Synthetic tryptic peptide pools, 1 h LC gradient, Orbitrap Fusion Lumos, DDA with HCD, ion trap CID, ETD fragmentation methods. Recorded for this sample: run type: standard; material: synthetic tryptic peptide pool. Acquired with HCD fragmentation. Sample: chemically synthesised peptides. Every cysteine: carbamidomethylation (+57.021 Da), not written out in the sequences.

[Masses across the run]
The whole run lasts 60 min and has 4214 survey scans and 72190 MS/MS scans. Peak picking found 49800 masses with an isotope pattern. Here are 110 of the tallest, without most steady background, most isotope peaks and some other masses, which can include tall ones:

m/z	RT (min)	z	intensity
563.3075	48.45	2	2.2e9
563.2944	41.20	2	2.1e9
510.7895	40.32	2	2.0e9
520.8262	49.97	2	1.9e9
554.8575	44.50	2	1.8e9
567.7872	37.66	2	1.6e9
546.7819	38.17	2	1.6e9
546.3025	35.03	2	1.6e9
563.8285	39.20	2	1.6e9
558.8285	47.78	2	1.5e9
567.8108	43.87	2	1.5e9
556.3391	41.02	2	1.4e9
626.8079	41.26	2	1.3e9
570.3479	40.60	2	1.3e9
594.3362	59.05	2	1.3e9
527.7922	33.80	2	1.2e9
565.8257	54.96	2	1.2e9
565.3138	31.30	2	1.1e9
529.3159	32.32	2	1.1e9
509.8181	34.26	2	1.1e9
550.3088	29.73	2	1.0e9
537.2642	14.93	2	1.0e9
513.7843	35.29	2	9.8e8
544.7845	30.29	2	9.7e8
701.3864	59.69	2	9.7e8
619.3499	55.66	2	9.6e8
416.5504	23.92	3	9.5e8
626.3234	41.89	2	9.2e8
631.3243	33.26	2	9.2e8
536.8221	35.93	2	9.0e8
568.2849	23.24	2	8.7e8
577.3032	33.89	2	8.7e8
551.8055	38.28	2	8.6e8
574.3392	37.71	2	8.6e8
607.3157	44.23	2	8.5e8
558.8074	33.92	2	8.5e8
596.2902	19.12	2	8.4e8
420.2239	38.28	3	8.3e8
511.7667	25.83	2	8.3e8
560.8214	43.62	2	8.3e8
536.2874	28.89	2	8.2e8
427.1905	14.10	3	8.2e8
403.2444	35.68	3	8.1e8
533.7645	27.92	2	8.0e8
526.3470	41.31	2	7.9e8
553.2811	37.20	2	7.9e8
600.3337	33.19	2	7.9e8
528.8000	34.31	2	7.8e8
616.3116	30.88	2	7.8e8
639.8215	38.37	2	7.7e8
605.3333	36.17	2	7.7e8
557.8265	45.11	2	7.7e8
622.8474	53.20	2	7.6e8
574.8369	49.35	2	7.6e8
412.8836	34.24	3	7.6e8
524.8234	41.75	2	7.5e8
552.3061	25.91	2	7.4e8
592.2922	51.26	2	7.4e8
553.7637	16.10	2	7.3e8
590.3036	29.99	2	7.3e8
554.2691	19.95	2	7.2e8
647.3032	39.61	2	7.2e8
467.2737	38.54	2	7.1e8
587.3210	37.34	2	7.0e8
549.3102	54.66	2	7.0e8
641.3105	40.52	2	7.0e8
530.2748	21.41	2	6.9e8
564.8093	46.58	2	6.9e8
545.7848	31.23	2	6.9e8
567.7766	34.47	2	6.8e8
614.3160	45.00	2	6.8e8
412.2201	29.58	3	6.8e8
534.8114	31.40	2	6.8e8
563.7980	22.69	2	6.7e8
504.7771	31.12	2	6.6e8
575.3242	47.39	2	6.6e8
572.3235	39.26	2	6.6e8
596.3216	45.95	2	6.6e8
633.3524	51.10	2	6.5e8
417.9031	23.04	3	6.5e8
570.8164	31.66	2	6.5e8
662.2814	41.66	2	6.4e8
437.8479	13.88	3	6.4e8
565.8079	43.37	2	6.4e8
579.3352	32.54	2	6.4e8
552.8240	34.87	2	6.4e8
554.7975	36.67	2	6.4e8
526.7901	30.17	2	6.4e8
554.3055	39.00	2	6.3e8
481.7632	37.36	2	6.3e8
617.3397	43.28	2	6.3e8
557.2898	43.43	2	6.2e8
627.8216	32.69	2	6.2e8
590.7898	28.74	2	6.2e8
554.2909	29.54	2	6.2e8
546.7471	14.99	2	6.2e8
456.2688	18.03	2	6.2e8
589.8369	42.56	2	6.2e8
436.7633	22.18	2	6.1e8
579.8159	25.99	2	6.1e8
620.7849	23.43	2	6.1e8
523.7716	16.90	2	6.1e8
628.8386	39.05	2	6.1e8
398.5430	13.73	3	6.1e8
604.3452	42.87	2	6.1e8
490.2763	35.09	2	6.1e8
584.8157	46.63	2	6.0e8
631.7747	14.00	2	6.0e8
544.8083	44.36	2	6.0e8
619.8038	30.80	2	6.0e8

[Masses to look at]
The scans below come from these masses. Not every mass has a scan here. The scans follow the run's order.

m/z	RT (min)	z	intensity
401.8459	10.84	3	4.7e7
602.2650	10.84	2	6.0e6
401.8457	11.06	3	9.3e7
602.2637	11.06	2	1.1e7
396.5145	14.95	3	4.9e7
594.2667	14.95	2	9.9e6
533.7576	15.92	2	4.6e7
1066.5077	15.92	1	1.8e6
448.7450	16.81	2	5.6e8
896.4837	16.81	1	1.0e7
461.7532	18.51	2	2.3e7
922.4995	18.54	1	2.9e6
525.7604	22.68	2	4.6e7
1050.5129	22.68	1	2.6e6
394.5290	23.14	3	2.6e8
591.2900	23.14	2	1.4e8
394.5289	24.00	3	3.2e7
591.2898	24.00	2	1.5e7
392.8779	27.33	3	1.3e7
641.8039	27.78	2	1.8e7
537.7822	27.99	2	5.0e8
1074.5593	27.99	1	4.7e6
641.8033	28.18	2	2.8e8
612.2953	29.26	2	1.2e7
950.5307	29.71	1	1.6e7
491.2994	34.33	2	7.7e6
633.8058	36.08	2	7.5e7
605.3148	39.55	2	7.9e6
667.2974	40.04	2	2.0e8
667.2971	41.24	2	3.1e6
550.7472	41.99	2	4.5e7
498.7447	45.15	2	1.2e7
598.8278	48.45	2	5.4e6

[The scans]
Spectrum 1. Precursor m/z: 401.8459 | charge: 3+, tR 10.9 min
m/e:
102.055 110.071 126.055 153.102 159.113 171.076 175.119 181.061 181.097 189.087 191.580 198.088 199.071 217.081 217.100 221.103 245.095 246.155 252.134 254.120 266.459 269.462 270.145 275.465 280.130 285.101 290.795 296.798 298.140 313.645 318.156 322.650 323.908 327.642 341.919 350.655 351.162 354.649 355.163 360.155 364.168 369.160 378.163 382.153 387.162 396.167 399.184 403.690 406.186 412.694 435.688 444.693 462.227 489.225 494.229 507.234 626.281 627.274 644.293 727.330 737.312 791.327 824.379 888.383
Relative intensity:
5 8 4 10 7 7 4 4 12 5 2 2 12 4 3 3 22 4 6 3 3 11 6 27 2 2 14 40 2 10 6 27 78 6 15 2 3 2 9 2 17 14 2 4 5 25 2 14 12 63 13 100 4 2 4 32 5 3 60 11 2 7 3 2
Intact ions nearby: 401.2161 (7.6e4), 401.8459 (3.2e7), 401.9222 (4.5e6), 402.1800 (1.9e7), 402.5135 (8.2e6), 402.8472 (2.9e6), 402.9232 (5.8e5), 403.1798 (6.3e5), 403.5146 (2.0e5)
Peaks accounted for:
175.119 y1 +R
246.155 y2 +A
406.186 y3 +C
507.234 y4 +T
254.120 y4^2+
644.293 y5 +H
322.650 y5^2+
791.327 y6 +M(ox)
396.167 y6^2+
888.383 y7 +P
444.693 y7^2+
296.798 y7^3+
494.229 y8^2+ +V
217.081 b2 +ES
489.225 y4-H2O
626.281 y5-H2O
313.645 y5-H2O^2+
727.330 y6-CH4SO
364.168 y6-CH4SO^2+
387.162 y6-H2O^2+
824.379 y7-CH4SO
412.694 y7-CH4SO^2+
435.688 y7-H2O^2+
462.227 y8-CH4SO^2+
199.071 b2-H2O
298.140 b3-H2O
102.055 a1
189.087 a2
217.100 internal-PM(ox)-CO
245.095 internal-PM(ox)
285.101 internal-M(ox)H
382.153 internal-PM(ox)H
110.071 immonium H
627.274 y5-H2O iso1
First choice: ESVPM(ox)HTCAR, near certain, 99%

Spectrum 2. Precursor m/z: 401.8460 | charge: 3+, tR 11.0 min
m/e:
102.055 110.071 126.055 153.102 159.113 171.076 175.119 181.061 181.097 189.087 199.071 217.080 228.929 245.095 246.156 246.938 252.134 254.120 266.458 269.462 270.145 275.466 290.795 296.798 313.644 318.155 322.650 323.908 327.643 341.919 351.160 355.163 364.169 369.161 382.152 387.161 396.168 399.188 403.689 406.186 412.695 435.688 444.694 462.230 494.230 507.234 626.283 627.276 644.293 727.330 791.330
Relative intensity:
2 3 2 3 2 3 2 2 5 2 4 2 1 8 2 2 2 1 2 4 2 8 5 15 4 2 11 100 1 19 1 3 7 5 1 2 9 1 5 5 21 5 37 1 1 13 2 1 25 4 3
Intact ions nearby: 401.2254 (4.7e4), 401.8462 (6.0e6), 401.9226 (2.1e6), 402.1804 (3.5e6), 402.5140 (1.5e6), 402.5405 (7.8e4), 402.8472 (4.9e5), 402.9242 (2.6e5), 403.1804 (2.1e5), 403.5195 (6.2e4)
The same precursor as scan 1 and at about the same time. Shared peaks include that scan's y4^2+, y5, y5^2+, y6, y6^2+, y7^2+, y7^3+ and y8^2+.
Peaks accounted for:
175.119 y1 +R
246.156 y2 +A
406.186 y3 +C
507.234 y4 +T
254.120 y4^2+
644.293 y5 +H
322.650 y5^2+
791.330 y6 +M(ox)
396.168 y6^2+
444.694 y7^2+ +P
296.798 y7^3+
494.230 y8^2+ +V
217.080 b2 +ES
626.283 y5-H2O
313.644 y5-H2O^2+
727.330 y6-CH4SO
364.169 y6-CH4SO^2+
387.161 y6-H2O^2+
412.695 y7-CH4SO^2+
435.688 y7-H2O^2+
462.230 y8-CH4SO^2+
199.071 b2-H2O
102.055 a1
189.087 a2
382.152 internal-PM(ox)H
110.071 immonium H
627.276 y5-H2O iso1
First choice: ESVPM(ox)HTCAR, near certain, 99%

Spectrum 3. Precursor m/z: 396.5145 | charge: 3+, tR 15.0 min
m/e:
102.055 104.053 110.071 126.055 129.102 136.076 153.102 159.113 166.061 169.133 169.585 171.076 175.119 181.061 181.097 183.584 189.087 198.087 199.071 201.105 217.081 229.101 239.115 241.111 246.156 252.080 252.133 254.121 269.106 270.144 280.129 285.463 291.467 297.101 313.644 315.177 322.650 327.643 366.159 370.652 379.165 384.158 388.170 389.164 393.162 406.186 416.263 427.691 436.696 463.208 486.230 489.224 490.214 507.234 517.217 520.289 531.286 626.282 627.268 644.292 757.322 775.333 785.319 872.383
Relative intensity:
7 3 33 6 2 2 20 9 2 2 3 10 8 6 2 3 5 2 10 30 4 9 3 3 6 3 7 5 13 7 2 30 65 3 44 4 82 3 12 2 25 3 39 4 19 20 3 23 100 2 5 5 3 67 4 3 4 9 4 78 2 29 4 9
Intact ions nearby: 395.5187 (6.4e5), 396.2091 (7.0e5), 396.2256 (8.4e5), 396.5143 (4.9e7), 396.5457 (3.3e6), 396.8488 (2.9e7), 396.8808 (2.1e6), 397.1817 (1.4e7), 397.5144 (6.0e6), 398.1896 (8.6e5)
Relative to scan 1, this peptide measures about 15.99 Da lighter. Shared peaks include that scan's b2, y1, y2, y3, y4, y4^2+, y5 and y5^2+. Shifted by that mass, divided by the ion's charge: that scan's y6 to 775.333, y6^2+ to 388.170, y7 to 872.383, y7^2+ to 436.696, y7^3+ to 291.467.
Peaks accounted for:
175.119 y1 +R
246.156 y2 +A
406.186 y3 +C
507.234 y4 +T
254.121 y4^2+
644.292 y5 +H
322.650 y5^2+
775.333 y6 +M
388.170 y6^2+
872.383 y7 +P
436.696 y7^2+
291.467 y7^3+
486.230 y8^2+ +V
217.081 b2 +ES
389.164 y3-NH3
489.224 y4-H2O
626.282 y5-H2O
627.268 y5-NH3
313.644 y5-H2O^2+
757.322 y6-H2O
379.165 y6-H2O^2+
427.691 y7-H2O^2+
199.071 b2-H2O
102.055 a1
189.087 a2
201.105 internal-PM-CO
229.101 internal-PM
239.115 internal-HT
241.111 internal-MH-CO
269.106 internal-MH
366.159 internal-PMH
104.053 immonium M
110.071 immonium H
First choice: ESVPMHTCAR, near certain, 99%

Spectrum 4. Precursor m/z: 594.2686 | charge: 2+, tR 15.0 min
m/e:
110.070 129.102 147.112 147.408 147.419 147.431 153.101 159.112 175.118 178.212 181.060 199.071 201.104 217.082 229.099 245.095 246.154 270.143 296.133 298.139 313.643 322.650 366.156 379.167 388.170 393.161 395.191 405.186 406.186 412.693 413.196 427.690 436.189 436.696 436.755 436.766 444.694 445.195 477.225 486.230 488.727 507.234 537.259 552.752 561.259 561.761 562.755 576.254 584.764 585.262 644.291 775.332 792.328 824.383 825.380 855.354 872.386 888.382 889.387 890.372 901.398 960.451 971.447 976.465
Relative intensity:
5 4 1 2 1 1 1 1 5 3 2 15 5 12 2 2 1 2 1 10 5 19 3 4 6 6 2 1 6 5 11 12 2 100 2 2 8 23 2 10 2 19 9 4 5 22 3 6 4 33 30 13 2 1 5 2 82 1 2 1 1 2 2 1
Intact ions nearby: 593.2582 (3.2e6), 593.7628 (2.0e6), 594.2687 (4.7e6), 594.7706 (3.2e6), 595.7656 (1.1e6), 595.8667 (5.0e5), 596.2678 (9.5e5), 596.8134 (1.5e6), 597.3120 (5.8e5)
The same neutral mass as scan 3, in a different charge state and at about the same time. Shared peaks include that scan's y4, y5, y5^2+, y6, y6^2+, y7, y7^2+ and y8^2+.
Peaks accounted for:
175.118 y1 +R
246.154 y2 +A
406.186 y3 +C
507.234 y4 +T
644.291 y5 +H
322.650 y5^2+
775.332 y6 +M
388.170 y6^2+
872.386 y7 +P
436.696 y7^2+
971.447 y8 +V
486.230 y8^2+
217.082 b2 +ES
313.643 y5-H2O^2+
379.167 y6-H2O^2+
855.354 y7-NH3
427.690 y7-H2O^2+
477.225 y8-H2O^2+
199.071 b2-H2O
298.139 b3-H2O
395.191 b4-H2O
585.262 prec-H2O^2+
201.104 internal-PM-CO
229.099 internal-PM
366.156 internal-PMH
110.070 immonium H
First choice: ESVPMHTCAR, near certain, 99%

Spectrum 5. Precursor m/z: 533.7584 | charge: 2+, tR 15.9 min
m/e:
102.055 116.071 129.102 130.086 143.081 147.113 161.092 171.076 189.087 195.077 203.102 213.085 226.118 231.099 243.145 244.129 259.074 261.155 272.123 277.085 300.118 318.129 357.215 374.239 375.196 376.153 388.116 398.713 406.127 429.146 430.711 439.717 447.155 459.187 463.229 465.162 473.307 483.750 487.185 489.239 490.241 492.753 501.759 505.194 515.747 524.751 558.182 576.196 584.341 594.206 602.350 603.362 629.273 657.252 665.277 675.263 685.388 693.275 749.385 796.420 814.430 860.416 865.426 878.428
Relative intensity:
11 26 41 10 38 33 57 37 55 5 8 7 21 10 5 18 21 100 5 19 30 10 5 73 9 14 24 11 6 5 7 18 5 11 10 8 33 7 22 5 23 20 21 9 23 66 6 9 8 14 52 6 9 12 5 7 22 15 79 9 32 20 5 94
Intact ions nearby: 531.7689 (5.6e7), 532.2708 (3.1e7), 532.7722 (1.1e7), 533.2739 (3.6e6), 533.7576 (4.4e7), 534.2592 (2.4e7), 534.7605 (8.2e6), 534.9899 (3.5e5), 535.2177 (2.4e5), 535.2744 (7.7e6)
Peaks accounted for:
147.113 y1 +K
261.155 y2 +N
374.239 y3 +I
602.350 y5 +DL
749.385 y6 +M(ox)
375.196 y6^2+
878.428 y7 +E
439.717 y7^2+
189.087 b2 +TS
318.129 b3 +E
465.162 b4 +M(ox)
693.275 b6 +DL
129.102 y1-H2O
130.086 y1-NH3
243.145 y2-H2O
244.129 y2-NH3
357.215 y3-NH3
584.341 y5-H2O
685.388 y6-CH4SO
814.430 y7-CH4SO
860.416 y7-H2O
430.711 y7-H2O^2+
171.076 b2-H2O
300.118 b3-H2O
447.155 b4-H2O
629.273 b6-CH4SO
675.263 b6-H2O
161.092 a2
665.277 a6
501.759 prec-CH4SO^2+
524.751 prec-H2O^2+
259.074 internal-EM(ox)-H2O
277.085 internal-EM(ox)
376.153 internal-M(ox)DL
489.239 internal-M(ox)DLI
505.194 internal-EM(ox)DL
102.055 immonium E
603.362 y5 iso1
First choice: TSEM(ox)DLINK, near certain, 99%

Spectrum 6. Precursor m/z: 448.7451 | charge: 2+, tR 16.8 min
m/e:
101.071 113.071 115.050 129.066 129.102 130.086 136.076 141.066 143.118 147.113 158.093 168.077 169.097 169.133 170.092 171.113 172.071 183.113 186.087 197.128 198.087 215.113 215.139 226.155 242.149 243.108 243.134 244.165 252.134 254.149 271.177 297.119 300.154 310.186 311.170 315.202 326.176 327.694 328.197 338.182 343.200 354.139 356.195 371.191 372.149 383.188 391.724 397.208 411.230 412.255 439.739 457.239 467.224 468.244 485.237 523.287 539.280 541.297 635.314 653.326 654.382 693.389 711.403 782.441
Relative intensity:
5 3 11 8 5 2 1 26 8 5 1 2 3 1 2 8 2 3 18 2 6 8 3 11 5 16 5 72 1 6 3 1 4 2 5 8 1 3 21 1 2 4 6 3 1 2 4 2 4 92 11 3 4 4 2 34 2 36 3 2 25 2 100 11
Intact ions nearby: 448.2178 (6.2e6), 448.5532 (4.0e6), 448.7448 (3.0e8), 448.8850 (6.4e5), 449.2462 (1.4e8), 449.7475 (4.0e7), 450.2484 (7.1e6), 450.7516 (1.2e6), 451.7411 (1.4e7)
Peaks accounted for:
147.113 y1 +K
244.165 y2 +P
315.202 y3 +A
412.255 y4 +P
541.297 y5 +E
654.382 y6 +L
327.694 y6^2+
711.403 y7 +G
782.441 y8 +A
391.724 y8^2+
115.050 b2 +GG
186.087 b3 +A
243.108 b4 +G
356.195 b5 +L
485.237 b6 +E
653.326 b8 +PA
129.102 y1-H2O
130.086 y1-NH3
226.155 y2-H2O
523.287 y5-H2O
693.389 y7-H2O
411.230 y9-H2O^2+
168.077 b3-H2O
338.182 b5-H2O
467.224 b6-H2O
635.314 b8-H2O
158.093 a3
215.113 a4
328.197 a5
457.239 a6
439.739 prec-H2O^2+
101.071 internal-GA-CO
129.066 internal-GA
143.118 internal-GL-CO
169.097 internal-PA
171.113 internal-GL
215.139 internal-LE-CO
242.149 internal-AGL
243.134 internal-LE
300.154 internal-GLE
371.191 internal-AGLE
397.208 internal-GLEP
First choice: GGAGLEPAPK, near certain, 99%

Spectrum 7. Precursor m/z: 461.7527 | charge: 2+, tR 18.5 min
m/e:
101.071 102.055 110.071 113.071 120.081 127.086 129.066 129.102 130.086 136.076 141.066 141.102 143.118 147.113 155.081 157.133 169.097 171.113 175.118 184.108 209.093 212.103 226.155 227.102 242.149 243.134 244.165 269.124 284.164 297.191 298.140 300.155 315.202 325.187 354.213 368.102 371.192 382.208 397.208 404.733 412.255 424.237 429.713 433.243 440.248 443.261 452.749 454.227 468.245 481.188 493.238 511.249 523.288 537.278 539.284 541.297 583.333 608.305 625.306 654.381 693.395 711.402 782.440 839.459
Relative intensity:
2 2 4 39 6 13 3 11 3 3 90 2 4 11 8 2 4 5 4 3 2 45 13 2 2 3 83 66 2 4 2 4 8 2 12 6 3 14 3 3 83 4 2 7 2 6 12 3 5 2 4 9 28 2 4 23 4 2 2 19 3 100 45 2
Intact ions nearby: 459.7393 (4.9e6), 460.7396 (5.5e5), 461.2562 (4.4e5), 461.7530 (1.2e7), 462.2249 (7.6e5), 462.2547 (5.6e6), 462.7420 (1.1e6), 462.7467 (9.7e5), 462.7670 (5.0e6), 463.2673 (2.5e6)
Relative to scan 6, the neutral mass is about 26.02 Da heavier. Recurring here: that scan's y1, y2, y3, y4, y5, y6, y7 and y8. Shifted by that mass: that scan's b2 to 141.066, b3 to 212.103, b4 to 269.124, b5 to 382.208, b6 to 511.249.
Peaks accounted for:
147.113 y1 +K
244.165 y2 +P
315.202 y3 +A
412.255 y4 +P
541.297 y5 +E
654.381 y6 +L
711.402 y7 +G
782.440 y8 +A
839.459 y9 +G
141.066 b2 +(+26)-GG
212.103 b3 +A
269.124 b4 +G
382.208 b5 +L
511.249 b6 +E
608.305 b7 +P
129.102 y1-H2O
130.086 y1-NH3
226.155 y2-H2O
297.191 y3-H2O
523.288 y5-H2O
693.395 y7-H2O
493.238 b6-H2O
113.071 a2
184.108 a3
354.213 a5
452.749 prec-H2O^2+
101.071 internal-GA-CO
129.066 internal-GA
141.102 internal-PA-CO
143.118 internal-GL-CO
169.097 internal-PA
171.113 internal-GL
209.093 internal-EP-H2O
227.102 internal-EP
242.149 internal-AGL
243.134 internal-LE
298.140 internal-EPA
300.155 internal-GLE
371.192 internal-AGLE
397.208 internal-GLEP
102.055 immonium E
First choice: (+26)-GGAGLEPAPK, very likely, 90%

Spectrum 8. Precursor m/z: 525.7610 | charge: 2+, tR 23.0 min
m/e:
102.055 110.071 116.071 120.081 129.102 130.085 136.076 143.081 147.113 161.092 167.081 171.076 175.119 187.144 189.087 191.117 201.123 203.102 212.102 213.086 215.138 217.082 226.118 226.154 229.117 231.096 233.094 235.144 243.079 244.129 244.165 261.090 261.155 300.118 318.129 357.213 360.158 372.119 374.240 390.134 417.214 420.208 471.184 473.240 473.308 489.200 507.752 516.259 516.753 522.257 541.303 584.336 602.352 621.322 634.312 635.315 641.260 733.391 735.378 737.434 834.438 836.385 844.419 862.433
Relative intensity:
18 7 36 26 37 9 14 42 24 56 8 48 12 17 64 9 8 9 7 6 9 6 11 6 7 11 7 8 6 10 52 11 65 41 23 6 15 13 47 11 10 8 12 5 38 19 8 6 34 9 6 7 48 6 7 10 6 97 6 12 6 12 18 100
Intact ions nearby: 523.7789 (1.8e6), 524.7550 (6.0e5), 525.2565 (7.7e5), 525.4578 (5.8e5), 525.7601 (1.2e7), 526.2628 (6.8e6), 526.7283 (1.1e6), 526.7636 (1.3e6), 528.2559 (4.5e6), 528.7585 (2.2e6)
Compared with scan 5, the neutral mass is about 15.99 Da lighter. The peaks in common include that scan's b2, b3, y1, y2, y3 and y5. Moved by the same mass: that scan's y6 to 733.391, y7 to 862.433.
Peaks accounted for:
147.113 y1 +K
261.155 y2 +N
374.240 y3 +I
244.165 y4^2+ +L
602.352 y5 +D
733.391 y6 +M
862.433 y7 +E
189.087 b2 +TS
318.129 b3 +E
129.102 y1-H2O
130.085 y1-NH3
244.129 y2-NH3
357.213 y3-NH3
584.336 y5-H2O
844.419 y7-H2O
171.076 b2-H2O
300.118 b3-H2O
161.092 a2
516.753 prec-H2O^2+
201.123 internal-DL-CO
217.082 internal-SE
229.117 internal-DL
233.094 internal-EM-CO
243.079 internal-EM-H2O
261.090 internal-EM
360.158 internal-MDL
473.240 internal-MDLI
489.200 internal-EMDL
102.055 immonium E
First choice: TSEMDLINK, near certain, 99%

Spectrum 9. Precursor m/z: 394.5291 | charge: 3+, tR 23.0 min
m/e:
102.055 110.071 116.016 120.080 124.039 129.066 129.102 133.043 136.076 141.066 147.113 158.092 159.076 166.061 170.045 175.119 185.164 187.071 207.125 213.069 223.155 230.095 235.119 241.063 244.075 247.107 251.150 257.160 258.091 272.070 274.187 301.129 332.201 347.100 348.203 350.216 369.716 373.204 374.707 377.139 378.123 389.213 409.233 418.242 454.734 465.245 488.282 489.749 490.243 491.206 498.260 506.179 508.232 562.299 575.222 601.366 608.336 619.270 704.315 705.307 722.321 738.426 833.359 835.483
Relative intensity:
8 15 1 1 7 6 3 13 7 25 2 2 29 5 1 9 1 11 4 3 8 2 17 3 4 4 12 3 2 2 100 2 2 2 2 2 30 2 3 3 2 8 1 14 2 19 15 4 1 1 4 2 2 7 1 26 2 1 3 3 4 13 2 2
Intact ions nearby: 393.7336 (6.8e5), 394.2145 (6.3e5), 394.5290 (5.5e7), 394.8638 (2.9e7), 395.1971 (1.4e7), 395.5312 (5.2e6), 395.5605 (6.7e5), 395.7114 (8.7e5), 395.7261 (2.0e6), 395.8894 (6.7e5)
Peaks accounted for:
175.119 y1 +R
274.187 y2 +V
389.213 y3 +D
488.282 y4 +V
601.366 y5 +L
738.426 y6 +H
369.716 y6^2+
835.483 y7 +P
418.242 y7^2+
498.260 y8^2+ +C
187.071 b2 +GE
347.100 b3 +C
158.092 y1-NH3
257.160 y2-NH3
409.233 y7-H2O^2+
489.749 y8-NH3^2+
159.076 a2
207.125 internal-PH-CO
223.155 internal-HL-CO
230.095 internal-CP-CO
235.119 internal-PH
251.150 internal-HL
258.091 internal-CP
348.203 internal-PHL
350.216 internal-HLV
465.245 internal-HLVD
508.232 internal-CPHL
562.299 internal-PHLVD
102.055 immonium E
110.071 immonium H
133.043 immonium C(cam)
490.243 y8-NH3^2+ iso1
First choice: GECPHLVDVR, near certain, 99%

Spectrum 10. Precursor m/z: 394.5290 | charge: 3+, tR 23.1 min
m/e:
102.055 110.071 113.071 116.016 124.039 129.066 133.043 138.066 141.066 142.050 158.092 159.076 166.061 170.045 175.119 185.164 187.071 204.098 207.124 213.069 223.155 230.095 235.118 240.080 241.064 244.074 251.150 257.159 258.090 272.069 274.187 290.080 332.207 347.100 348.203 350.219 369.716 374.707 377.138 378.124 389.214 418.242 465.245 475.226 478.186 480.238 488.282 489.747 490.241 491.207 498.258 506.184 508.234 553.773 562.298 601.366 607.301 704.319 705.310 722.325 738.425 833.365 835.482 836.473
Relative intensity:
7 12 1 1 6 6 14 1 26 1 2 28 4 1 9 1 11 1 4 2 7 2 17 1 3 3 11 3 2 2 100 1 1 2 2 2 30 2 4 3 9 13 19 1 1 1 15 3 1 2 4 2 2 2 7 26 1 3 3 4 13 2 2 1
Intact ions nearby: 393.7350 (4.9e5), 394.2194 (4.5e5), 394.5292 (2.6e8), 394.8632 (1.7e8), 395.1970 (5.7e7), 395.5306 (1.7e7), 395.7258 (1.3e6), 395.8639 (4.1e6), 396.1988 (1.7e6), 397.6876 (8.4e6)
Same precursor as scan 9 and at about the same time. Shared peaks include that scan's y3, y4, y5, y6, y6^2+, y7, y7^2+ and y8^2+.
Peaks accounted for:
175.119 y1 +R
274.187 y2 +V
389.214 y3 +D
488.282 y4 +V
601.366 y5 +L
738.425 y6 +H
369.716 y6^2+
835.482 y7 +P
418.242 y7^2+
498.258 y8^2+ +C
187.071 b2 +GE
347.100 b3 +C
158.092 y1-NH3
257.159 y2-NH3
489.747 y8-NH3^2+
553.773 y9-H2O^2+
159.076 a2
207.124 internal-PH-CO
223.155 internal-HL-CO
230.095 internal-CP-CO
235.118 internal-PH
251.150 internal-HL
258.090 internal-CP
272.069 internal-EC-H2O
290.080 internal-EC
348.203 internal-PHL
350.219 internal-HLV
465.245 internal-HLVD
508.234 internal-CPHL
562.298 internal-PHLVD
102.055 immonium E
110.071 immonium H
133.043 immonium C(cam)
490.241 y8-NH3^2+ iso1
836.473 y7 iso1
First choice: GECPHLVDVR, near certain, 99%

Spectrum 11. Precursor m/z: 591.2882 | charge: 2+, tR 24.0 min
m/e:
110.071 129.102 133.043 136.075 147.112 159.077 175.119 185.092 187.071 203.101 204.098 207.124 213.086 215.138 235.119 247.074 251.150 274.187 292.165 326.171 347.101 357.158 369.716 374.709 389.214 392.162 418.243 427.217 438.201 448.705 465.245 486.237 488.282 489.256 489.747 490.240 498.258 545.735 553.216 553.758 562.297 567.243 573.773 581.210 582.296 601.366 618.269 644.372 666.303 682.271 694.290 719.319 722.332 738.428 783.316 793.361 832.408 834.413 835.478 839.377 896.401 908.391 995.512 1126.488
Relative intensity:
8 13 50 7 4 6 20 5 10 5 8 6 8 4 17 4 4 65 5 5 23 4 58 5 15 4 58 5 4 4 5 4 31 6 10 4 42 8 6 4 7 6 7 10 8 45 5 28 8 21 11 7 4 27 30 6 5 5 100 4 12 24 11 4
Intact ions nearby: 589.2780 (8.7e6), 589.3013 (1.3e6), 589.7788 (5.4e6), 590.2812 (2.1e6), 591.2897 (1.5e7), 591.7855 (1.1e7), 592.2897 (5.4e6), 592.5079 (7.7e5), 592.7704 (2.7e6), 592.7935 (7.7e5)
The same neutral mass as scan 10, in a different charge state. Shared peaks include scan 10's y3, y4, y5, y6, y6^2+, y7, y7^2+ and y8^2+.
Peaks accounted for:
175.119 y1 +R
274.187 y2 +V
389.214 y3 +D
488.282 y4 +V
601.366 y5 +L
738.428 y6 +H
369.716 y6^2+
835.478 y7 +P
418.243 y7^2+
995.512 y8 +C
498.258 y8^2+
187.071 b2 +GE
347.101 b3 +C
581.210 b5 +PH
694.290 b6 +L
793.361 b7 +V
908.391 b8 +D
489.256 y8-H2O^2+
489.747 y8-NH3^2+
159.077 a2
553.216 a5
666.303 a6
207.124 internal-PH-CO
235.119 internal-PH
251.150 internal-HL
465.245 internal-HLVD
562.297 internal-PHLVD
110.071 immonium H
133.043 immonium C(cam)
First choice: GECPHLVDVR, near certain, 99%

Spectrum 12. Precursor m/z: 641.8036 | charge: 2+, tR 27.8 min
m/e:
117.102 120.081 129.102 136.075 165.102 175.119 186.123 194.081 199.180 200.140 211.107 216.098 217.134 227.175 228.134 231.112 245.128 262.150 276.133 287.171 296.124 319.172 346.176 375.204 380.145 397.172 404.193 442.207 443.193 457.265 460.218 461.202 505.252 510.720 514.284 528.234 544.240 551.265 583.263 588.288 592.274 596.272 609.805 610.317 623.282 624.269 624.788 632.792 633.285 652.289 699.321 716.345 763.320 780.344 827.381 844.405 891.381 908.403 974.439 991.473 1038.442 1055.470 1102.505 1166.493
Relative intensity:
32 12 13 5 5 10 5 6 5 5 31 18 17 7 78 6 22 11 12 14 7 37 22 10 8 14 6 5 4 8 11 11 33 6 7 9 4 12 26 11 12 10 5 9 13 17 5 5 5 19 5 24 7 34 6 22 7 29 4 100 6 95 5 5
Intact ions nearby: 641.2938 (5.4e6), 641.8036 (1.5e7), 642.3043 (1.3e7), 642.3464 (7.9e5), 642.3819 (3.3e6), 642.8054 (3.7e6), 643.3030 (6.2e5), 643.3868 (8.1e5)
Peaks accounted for:
175.119 y1 +R
262.150 y2 +S
319.172 y3 +G
505.252 y4 +W
652.289 y5 +M(ox)
780.344 y6 +Q
908.403 y7 +Q
1055.470 y8 +F
528.234 y8^2+
592.274 y9^2+ +Q
228.134 b2 +VQ
375.204 b3 +F
588.288 y5-CH4SO
716.345 y6-CH4SO
763.320 y6-NH3
844.405 y7-CH4SO
891.381 y7-NH3
991.473 y8-CH4SO
1038.442 y8-NH3
1166.493 y9-NH3
583.263 y9-H2O^2+
211.107 b2-NH3
200.140 a2
609.805 prec-CH4SO^2+
632.792 prec-H2O^2+
633.285 prec-NH3^2+
276.133 internal-QF
404.193 internal-QFQ
120.081 immonium F
First choice: VQFQQM(ox)WGSR, near certain, 99%

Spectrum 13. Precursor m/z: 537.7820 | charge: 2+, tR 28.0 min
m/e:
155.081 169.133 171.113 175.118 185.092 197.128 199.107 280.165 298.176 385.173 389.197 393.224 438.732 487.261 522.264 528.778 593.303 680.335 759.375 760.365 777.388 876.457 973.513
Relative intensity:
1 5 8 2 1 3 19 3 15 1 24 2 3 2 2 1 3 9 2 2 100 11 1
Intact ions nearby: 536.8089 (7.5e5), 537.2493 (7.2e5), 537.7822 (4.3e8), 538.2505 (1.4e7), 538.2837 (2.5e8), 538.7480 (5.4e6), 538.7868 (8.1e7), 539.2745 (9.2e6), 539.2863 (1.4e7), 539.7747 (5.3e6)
Peaks accounted for:
175.118 y1 +R
393.224 y3 +AF
522.264 y4 +E
593.303 y5 +A
680.335 y6 +S
777.388 y7 +P
389.197 y7^2+
876.457 y8 +V
438.732 y8^2+
973.513 y9 +P
487.261 y9^2+
199.107 b2 +TP
298.176 b3 +V
759.375 y7-H2O
760.365 y7-NH3
280.165 b3-H2O
171.113 a2
528.778 prec-H2O^2+
169.133 internal-PV-CO
185.092 internal-PS
197.128 internal-PV
385.173 internal-PSAE
First choice: TPVPSAEAFR, near certain, 99%

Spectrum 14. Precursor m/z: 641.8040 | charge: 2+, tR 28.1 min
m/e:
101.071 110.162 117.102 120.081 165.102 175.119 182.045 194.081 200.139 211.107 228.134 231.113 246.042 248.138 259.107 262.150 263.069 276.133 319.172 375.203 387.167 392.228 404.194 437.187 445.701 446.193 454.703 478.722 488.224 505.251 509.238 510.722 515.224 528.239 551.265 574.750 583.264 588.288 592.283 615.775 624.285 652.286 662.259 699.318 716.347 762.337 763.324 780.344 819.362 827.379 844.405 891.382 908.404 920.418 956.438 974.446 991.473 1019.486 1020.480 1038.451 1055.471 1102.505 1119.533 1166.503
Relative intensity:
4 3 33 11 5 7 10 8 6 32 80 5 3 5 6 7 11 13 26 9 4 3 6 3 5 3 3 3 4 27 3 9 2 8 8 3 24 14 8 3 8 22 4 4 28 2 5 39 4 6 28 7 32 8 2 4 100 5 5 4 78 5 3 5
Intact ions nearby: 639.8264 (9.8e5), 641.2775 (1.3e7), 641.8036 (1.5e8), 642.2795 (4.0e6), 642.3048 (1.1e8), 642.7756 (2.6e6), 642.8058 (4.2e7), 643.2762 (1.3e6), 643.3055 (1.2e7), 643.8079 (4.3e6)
Same precursor as scan 12 and at about the same time. The peaks in common include scan 12's y2, y3, y4, y5, y6, y7, y8 and y8^2+.
Peaks accounted for:
175.119 y1 +R
262.150 y2 +S
319.172 y3 +G
505.251 y4 +W
652.286 y5 +M(ox)
780.344 y6 +Q
908.404 y7 +Q
454.703 y7^2+
1055.471 y8 +F
528.239 y8^2+
228.134 b2 +VQ
375.203 b3 +F
488.224 y4-NH3
588.288 y5-CH4SO
716.347 y6-CH4SO
762.337 y6-H2O
763.324 y6-NH3
844.405 y7-CH4SO
891.382 y7-NH3
445.701 y7-H2O^2+
446.193 y7-NH3^2+
991.473 y8-CH4SO
1038.451 y8-NH3
1119.533 y9-CH4SO
1166.503 y9-NH3
583.264 y9-H2O^2+
211.107 b2-NH3
200.139 a2
248.138 internal-QF-CO
276.133 internal-QF
404.194 internal-QFQ
101.071 immonium Q
120.081 immonium F
First choice: VQFQQM(ox)WGSR, near certain, 99%
Likely interfering peptide: DM(ox)VTFYCTTK [z=2] - b2 263.069, y4 509.238, y6 819.362, y7 920.418, y8 1019.486

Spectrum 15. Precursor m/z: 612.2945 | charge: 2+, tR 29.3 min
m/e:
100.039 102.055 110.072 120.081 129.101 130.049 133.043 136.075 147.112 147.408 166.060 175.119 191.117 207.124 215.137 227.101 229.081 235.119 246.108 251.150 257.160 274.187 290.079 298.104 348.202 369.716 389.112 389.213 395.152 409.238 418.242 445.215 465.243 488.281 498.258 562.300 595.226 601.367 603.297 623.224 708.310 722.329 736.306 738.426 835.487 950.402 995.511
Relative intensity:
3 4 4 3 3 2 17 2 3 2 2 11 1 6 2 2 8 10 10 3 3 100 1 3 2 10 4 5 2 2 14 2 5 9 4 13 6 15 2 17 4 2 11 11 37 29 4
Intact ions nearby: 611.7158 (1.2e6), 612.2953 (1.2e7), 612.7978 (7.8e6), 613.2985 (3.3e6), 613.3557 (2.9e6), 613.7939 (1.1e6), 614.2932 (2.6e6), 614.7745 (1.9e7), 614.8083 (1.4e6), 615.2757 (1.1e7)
Compared with scan 9, the neutral mass is about 42.01 Da heavier. Shared peaks include scan 9's y2, y3, y4, y5, y6, y6^2+, y7^2+ and y8^2+. Shifted by that mass: that scan's b2 to 229.081, b3 to 389.112.
Peaks accounted for:
175.119 y1 +R
274.187 y2 +V
389.213 y3 +D
488.281 y4 +V
601.367 y5 +L
738.426 y6 +H
369.716 y6^2+
418.242 y7^2+ +P
995.511 y8 +C
498.258 y8^2+
100.039 b1 +(ac)-G
229.081 b2 +E
389.112 b3 +C
623.224 b5 +PH
736.306 b6 +L
950.402 b8 +VD
257.160 y2-NH3
409.238 y7-H2O^2+
595.226 a5
708.310 a6
207.124 internal-PH-CO
235.119 internal-PH
251.150 internal-HL
290.079 internal-EC
348.202 internal-PHL
395.152 internal-CPH
465.243 internal-HLVD
562.300 internal-PHLVD
102.055 immonium E
110.072 immonium H
133.043 immonium C(cam)
First choice: (ac)-GECPHLVDVR, near certain, 99%

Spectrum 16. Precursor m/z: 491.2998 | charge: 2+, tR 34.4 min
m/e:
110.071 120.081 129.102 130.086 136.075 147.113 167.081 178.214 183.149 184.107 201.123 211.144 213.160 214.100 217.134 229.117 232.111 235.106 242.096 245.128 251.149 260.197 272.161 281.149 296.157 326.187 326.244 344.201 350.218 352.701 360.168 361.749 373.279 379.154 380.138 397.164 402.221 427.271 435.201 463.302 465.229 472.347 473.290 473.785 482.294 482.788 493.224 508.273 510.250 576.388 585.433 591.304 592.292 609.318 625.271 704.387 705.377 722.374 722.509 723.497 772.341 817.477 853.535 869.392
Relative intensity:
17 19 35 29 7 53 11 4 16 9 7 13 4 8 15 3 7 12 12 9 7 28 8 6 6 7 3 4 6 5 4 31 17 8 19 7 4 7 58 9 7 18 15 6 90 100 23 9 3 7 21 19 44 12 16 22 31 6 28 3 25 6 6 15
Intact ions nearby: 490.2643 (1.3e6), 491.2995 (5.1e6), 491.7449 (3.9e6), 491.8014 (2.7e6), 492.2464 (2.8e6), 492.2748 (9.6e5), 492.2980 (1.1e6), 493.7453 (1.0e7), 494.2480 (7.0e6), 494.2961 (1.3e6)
Peaks accounted for:
147.113 y1 +K
260.197 y2 +L
373.279 y3 +L
472.347 y4 +V
585.433 y5 +L
361.749 y6^2+ +H
853.535 y7 +M
427.271 y7^2+
397.164 b3 +QMH
510.250 b4 +L
609.318 b5 +V
129.102 y1-H2O
130.086 y1-NH3
242.096 b2-H2O
379.154 b3-H2O
380.138 b3-NH3
493.224 b4-NH3
591.304 b5-H2O
592.292 b5-NH3
296.157 b5-H2O^2+
704.387 b6-H2O
705.377 b6-NH3
352.701 b6-H2O^2+
817.477 b7-H2O
232.111 a2
482.294 prec-H2O^2+
482.788 prec-NH3^2+
213.160 internal-LV
251.149 internal-HL
326.244 internal-LVL
350.218 internal-HLV
463.302 internal-HLVL
110.071 immonium H
First choice: QMHLVLLK, near certain, 99%

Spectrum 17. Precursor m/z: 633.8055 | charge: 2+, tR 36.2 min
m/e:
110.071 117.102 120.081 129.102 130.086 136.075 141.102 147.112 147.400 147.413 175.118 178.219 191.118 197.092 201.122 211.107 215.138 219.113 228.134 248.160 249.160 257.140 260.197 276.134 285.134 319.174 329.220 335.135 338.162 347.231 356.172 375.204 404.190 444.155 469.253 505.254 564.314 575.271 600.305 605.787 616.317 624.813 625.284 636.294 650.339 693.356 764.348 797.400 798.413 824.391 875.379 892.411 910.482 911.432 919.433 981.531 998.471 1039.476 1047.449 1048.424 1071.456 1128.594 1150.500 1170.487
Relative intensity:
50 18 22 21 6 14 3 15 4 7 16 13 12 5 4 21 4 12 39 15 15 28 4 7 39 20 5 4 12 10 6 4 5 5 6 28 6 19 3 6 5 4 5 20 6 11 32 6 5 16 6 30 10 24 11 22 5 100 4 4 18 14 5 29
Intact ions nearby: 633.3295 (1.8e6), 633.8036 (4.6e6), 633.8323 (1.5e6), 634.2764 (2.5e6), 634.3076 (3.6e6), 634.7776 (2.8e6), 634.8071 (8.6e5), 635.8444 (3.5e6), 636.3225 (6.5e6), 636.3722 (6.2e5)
Relative to scan 12, this peptide measures about 16.00 Da lighter. Shared peaks include scan 12's b2, b3, y1, y3 and y4. Shifted by that mass: scan 12's y5 to 636.294, y6 to 764.348, y7 to 892.411, y8 to 1039.476.
Peaks accounted for:
175.118 y1 +R
319.174 y3 +GS
505.254 y4 +W
636.294 y5 +M
764.348 y6 +Q
892.411 y7 +Q
1039.476 y8 +F
228.134 b2 +VQ
375.204 b3 +F
875.379 y7-NH3
1150.500 y9-NH3
575.271 y9-H2O^2+
211.107 b2-NH3
624.813 prec-H2O^2+
625.284 prec-NH3^2+
276.134 internal-QF
404.190 internal-QFQ
120.081 immonium F
First choice: VQFQQMWGSR, near certain, 99%

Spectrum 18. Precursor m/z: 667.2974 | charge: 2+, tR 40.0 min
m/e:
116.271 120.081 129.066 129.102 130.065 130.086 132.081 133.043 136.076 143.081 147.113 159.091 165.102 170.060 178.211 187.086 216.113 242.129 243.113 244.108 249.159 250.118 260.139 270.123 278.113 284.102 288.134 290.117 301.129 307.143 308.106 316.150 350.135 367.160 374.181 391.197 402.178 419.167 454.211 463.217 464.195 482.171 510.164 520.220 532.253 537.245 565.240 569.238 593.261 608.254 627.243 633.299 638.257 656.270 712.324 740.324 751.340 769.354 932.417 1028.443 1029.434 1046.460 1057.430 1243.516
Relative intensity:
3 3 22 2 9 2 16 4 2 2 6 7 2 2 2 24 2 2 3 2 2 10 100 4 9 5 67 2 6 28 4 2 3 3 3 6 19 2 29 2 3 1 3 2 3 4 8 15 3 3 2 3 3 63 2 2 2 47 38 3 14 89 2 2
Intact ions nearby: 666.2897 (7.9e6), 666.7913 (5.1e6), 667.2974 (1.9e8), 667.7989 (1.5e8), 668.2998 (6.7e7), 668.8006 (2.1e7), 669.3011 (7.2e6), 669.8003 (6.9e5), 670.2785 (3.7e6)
Peaks accounted for:
147.113 y1 +K
307.143 y2 +C
454.211 y3 +F
569.238 y4 +D
656.270 y5 +S
769.354 y6 +I
932.417 y7 +Y
1046.460 y8 +N
288.134 b2 +TW
402.178 b3 +N
565.240 b4 +Y
129.102 y1-H2O
130.086 y1-NH3
290.117 y2-NH3
638.257 y5-H2O
751.340 y6-H2O
1028.443 y8-H2O
1029.434 y8-NH3
608.254 y9-NH3^2+
270.123 b2-H2O
260.139 a2
374.181 a3
537.245 a4
250.118 internal-NY-CO
278.113 internal-NY
301.129 internal-WN
308.106 internal-FC
316.150 internal-ISD
350.135 internal-SDF
391.197 internal-NYI
463.217 internal-ISDF
464.195 internal-WNY
510.164 internal-SDFC
120.081 immonium F
133.043 immonium C(cam)
136.076 immonium Y
159.091 immonium W
First choice: TWNYISDFCK, near certain, 99%

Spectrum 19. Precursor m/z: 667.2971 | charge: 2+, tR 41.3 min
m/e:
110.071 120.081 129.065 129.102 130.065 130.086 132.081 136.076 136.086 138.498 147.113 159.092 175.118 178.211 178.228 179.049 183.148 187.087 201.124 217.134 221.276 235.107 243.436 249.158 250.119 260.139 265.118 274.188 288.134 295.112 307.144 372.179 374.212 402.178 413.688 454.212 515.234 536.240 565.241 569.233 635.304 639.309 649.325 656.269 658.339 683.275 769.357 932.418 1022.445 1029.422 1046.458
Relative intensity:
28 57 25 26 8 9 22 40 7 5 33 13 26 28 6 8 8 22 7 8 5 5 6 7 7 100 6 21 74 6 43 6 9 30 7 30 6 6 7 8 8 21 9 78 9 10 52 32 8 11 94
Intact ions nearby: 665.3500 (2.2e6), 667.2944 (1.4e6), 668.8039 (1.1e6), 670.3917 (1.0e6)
The same precursor as scan 18. Recurring here: that scan's y1, y2, y3, y4, y5, y6, y7 and y8.
Peaks accounted for:
147.113 y1 +K
307.144 y2 +C
454.212 y3 +F
569.233 y4 +D
656.269 y5 +S
769.357 y6 +I
932.418 y7 +Y
1046.458 y8 +N
288.134 b2 +TW
402.178 b3 +N
565.241 b4 +Y
129.102 y1-H2O
130.086 y1-NH3
1029.422 y8-NH3
260.139 a2
201.124 internal-IS
120.081 immonium F
136.076 immonium Y
159.092 immonium W
First choice: TWNYISDFCK, near certain, 99%

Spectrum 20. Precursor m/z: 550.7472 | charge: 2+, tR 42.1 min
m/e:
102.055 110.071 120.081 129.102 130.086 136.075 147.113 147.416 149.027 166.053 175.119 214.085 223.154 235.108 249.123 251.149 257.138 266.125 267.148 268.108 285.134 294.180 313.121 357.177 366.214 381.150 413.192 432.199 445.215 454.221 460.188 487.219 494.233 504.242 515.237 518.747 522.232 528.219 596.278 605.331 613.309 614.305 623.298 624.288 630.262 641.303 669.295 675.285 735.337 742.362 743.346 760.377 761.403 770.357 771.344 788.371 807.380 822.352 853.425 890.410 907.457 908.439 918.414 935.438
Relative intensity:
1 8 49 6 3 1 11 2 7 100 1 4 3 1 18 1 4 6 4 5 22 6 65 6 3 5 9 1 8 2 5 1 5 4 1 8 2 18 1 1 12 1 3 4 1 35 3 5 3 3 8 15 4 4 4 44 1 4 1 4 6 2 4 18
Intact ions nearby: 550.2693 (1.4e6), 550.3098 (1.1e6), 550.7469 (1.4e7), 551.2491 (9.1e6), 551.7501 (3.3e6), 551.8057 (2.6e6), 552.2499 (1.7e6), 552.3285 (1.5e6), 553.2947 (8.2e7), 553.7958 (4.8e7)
Peaks accounted for:
166.053 y1 +M(ox)
313.121 y2 +F
460.188 y3 +F
285.134 b2 +FH
413.192 b3 +Q
528.219 b4 +D
641.303 b5 +L
788.371 b6 +F
935.438 b7 +F
102.055 y1-CH4SO
249.123 y2-CH4SO
623.298 b5-H2O
770.357 b6-H2O
771.344 b6-NH3
918.414 b7-NH3
257.138 a2
613.309 a5
760.377 a6
907.457 a7
518.747 prec-CH4SO^2+
266.125 internal-HQ
357.177 internal-QDL
381.150 internal-HQD
494.233 internal-HQDL
504.242 internal-QDLF
110.071 immonium H
120.081 immonium F
614.305 a5 iso1
First choice: FHQDLFFM(ox), near certain, 99%

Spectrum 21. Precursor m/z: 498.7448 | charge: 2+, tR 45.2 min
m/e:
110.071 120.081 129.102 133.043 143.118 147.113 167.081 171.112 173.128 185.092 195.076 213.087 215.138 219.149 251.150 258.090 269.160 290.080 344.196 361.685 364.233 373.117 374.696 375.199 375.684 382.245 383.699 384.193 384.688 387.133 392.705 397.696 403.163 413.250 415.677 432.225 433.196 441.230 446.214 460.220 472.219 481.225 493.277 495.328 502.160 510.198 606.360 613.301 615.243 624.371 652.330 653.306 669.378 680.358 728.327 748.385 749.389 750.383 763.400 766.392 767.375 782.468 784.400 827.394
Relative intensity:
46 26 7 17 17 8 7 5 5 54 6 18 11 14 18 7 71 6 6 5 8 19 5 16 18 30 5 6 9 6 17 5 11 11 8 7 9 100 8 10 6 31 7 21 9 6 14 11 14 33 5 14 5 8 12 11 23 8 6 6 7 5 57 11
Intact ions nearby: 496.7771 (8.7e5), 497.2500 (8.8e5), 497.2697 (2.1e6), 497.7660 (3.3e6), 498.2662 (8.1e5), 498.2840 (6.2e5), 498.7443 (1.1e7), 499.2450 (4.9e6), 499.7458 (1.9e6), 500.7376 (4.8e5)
Peaks accounted for:
269.160 y2 +HL
382.245 y3 +L
495.328 y4 +L
624.371 y5 +E
784.400 y6 +C
392.705 y6^2+
441.230 y7^2+ +P
213.087 b2 +DP
373.117 b3 +C
502.160 b4 +E
615.243 b5 +L
728.327 b6 +L
433.196 b7^2+ +H
251.150 y2-H2O
364.233 y3-H2O
606.360 y5-H2O
766.392 y6-H2O
383.699 y6-H2O^2+
432.225 y7-H2O^2+
195.076 b2-H2O
185.092 a2
258.090 internal-PC
290.080 internal-CE
387.133 internal-PCE
403.163 internal-CEL
493.277 internal-ELLH
613.301 internal-PCELL
110.071 immonium H
133.043 immonium C(cam)
First choice: DPCELLHL, near certain, 99%

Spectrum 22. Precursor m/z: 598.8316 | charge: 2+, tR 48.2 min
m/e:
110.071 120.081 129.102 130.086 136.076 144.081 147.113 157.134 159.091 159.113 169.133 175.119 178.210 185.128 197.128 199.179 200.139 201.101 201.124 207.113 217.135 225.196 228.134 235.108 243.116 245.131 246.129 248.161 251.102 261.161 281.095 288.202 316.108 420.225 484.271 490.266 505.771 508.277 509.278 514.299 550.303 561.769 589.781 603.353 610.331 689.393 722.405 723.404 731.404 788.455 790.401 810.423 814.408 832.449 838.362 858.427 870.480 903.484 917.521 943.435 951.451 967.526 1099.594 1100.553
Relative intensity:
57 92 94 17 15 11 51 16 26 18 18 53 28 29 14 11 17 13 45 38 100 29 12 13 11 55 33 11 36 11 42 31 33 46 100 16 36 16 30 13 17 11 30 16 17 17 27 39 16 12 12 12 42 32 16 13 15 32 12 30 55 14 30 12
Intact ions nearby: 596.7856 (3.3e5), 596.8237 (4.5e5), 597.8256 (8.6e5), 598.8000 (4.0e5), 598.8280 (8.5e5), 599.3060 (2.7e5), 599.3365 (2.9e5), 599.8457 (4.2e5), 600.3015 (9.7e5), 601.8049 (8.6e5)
Peaks accounted for: -
First choice: unidentified

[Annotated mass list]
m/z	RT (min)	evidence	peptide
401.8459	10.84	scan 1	ESVPM(ox)HTCAR
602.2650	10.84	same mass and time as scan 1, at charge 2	ESVPM(ox)HTCAR
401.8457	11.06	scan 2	ESVPM(ox)HTCAR
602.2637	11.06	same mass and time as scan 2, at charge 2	ESVPM(ox)HTCAR
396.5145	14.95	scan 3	ESVPMHTCAR
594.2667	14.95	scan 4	ESVPMHTCAR
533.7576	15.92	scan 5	TSEM(ox)DLINK
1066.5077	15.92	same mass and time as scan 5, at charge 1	TSEM(ox)DLINK
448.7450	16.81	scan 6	GGAGLEPAPK
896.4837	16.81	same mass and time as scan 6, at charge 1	GGAGLEPAPK
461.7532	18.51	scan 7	(+26)-GGAGLEPAPK
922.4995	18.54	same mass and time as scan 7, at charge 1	(+26)-GGAGLEPAPK
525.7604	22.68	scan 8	TSEMDLINK
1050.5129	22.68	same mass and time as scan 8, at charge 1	TSEMDLINK
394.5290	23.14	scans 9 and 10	GECPHLVDVR
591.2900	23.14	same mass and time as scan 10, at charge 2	GECPHLVDVR
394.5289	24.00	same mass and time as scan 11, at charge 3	GECPHLVDVR
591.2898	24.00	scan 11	GECPHLVDVR
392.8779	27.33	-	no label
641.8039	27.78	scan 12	VQFQQM(ox)WGSR
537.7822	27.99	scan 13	TPVPSAEAFR
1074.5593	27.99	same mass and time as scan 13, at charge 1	TPVPSAEAFR
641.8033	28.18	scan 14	VQFQQM(ox)WGSR
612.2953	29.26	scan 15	(ac)-GECPHLVDVR
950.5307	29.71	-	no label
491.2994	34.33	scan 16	QMHLVLLK
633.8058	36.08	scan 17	VQFQQMWGSR
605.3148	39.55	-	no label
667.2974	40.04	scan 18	TWNYISDFCK
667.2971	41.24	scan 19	TWNYISDFCK
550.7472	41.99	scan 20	FHQDLFFM(ox)
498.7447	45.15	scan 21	DPCELLHL
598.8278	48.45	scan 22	no label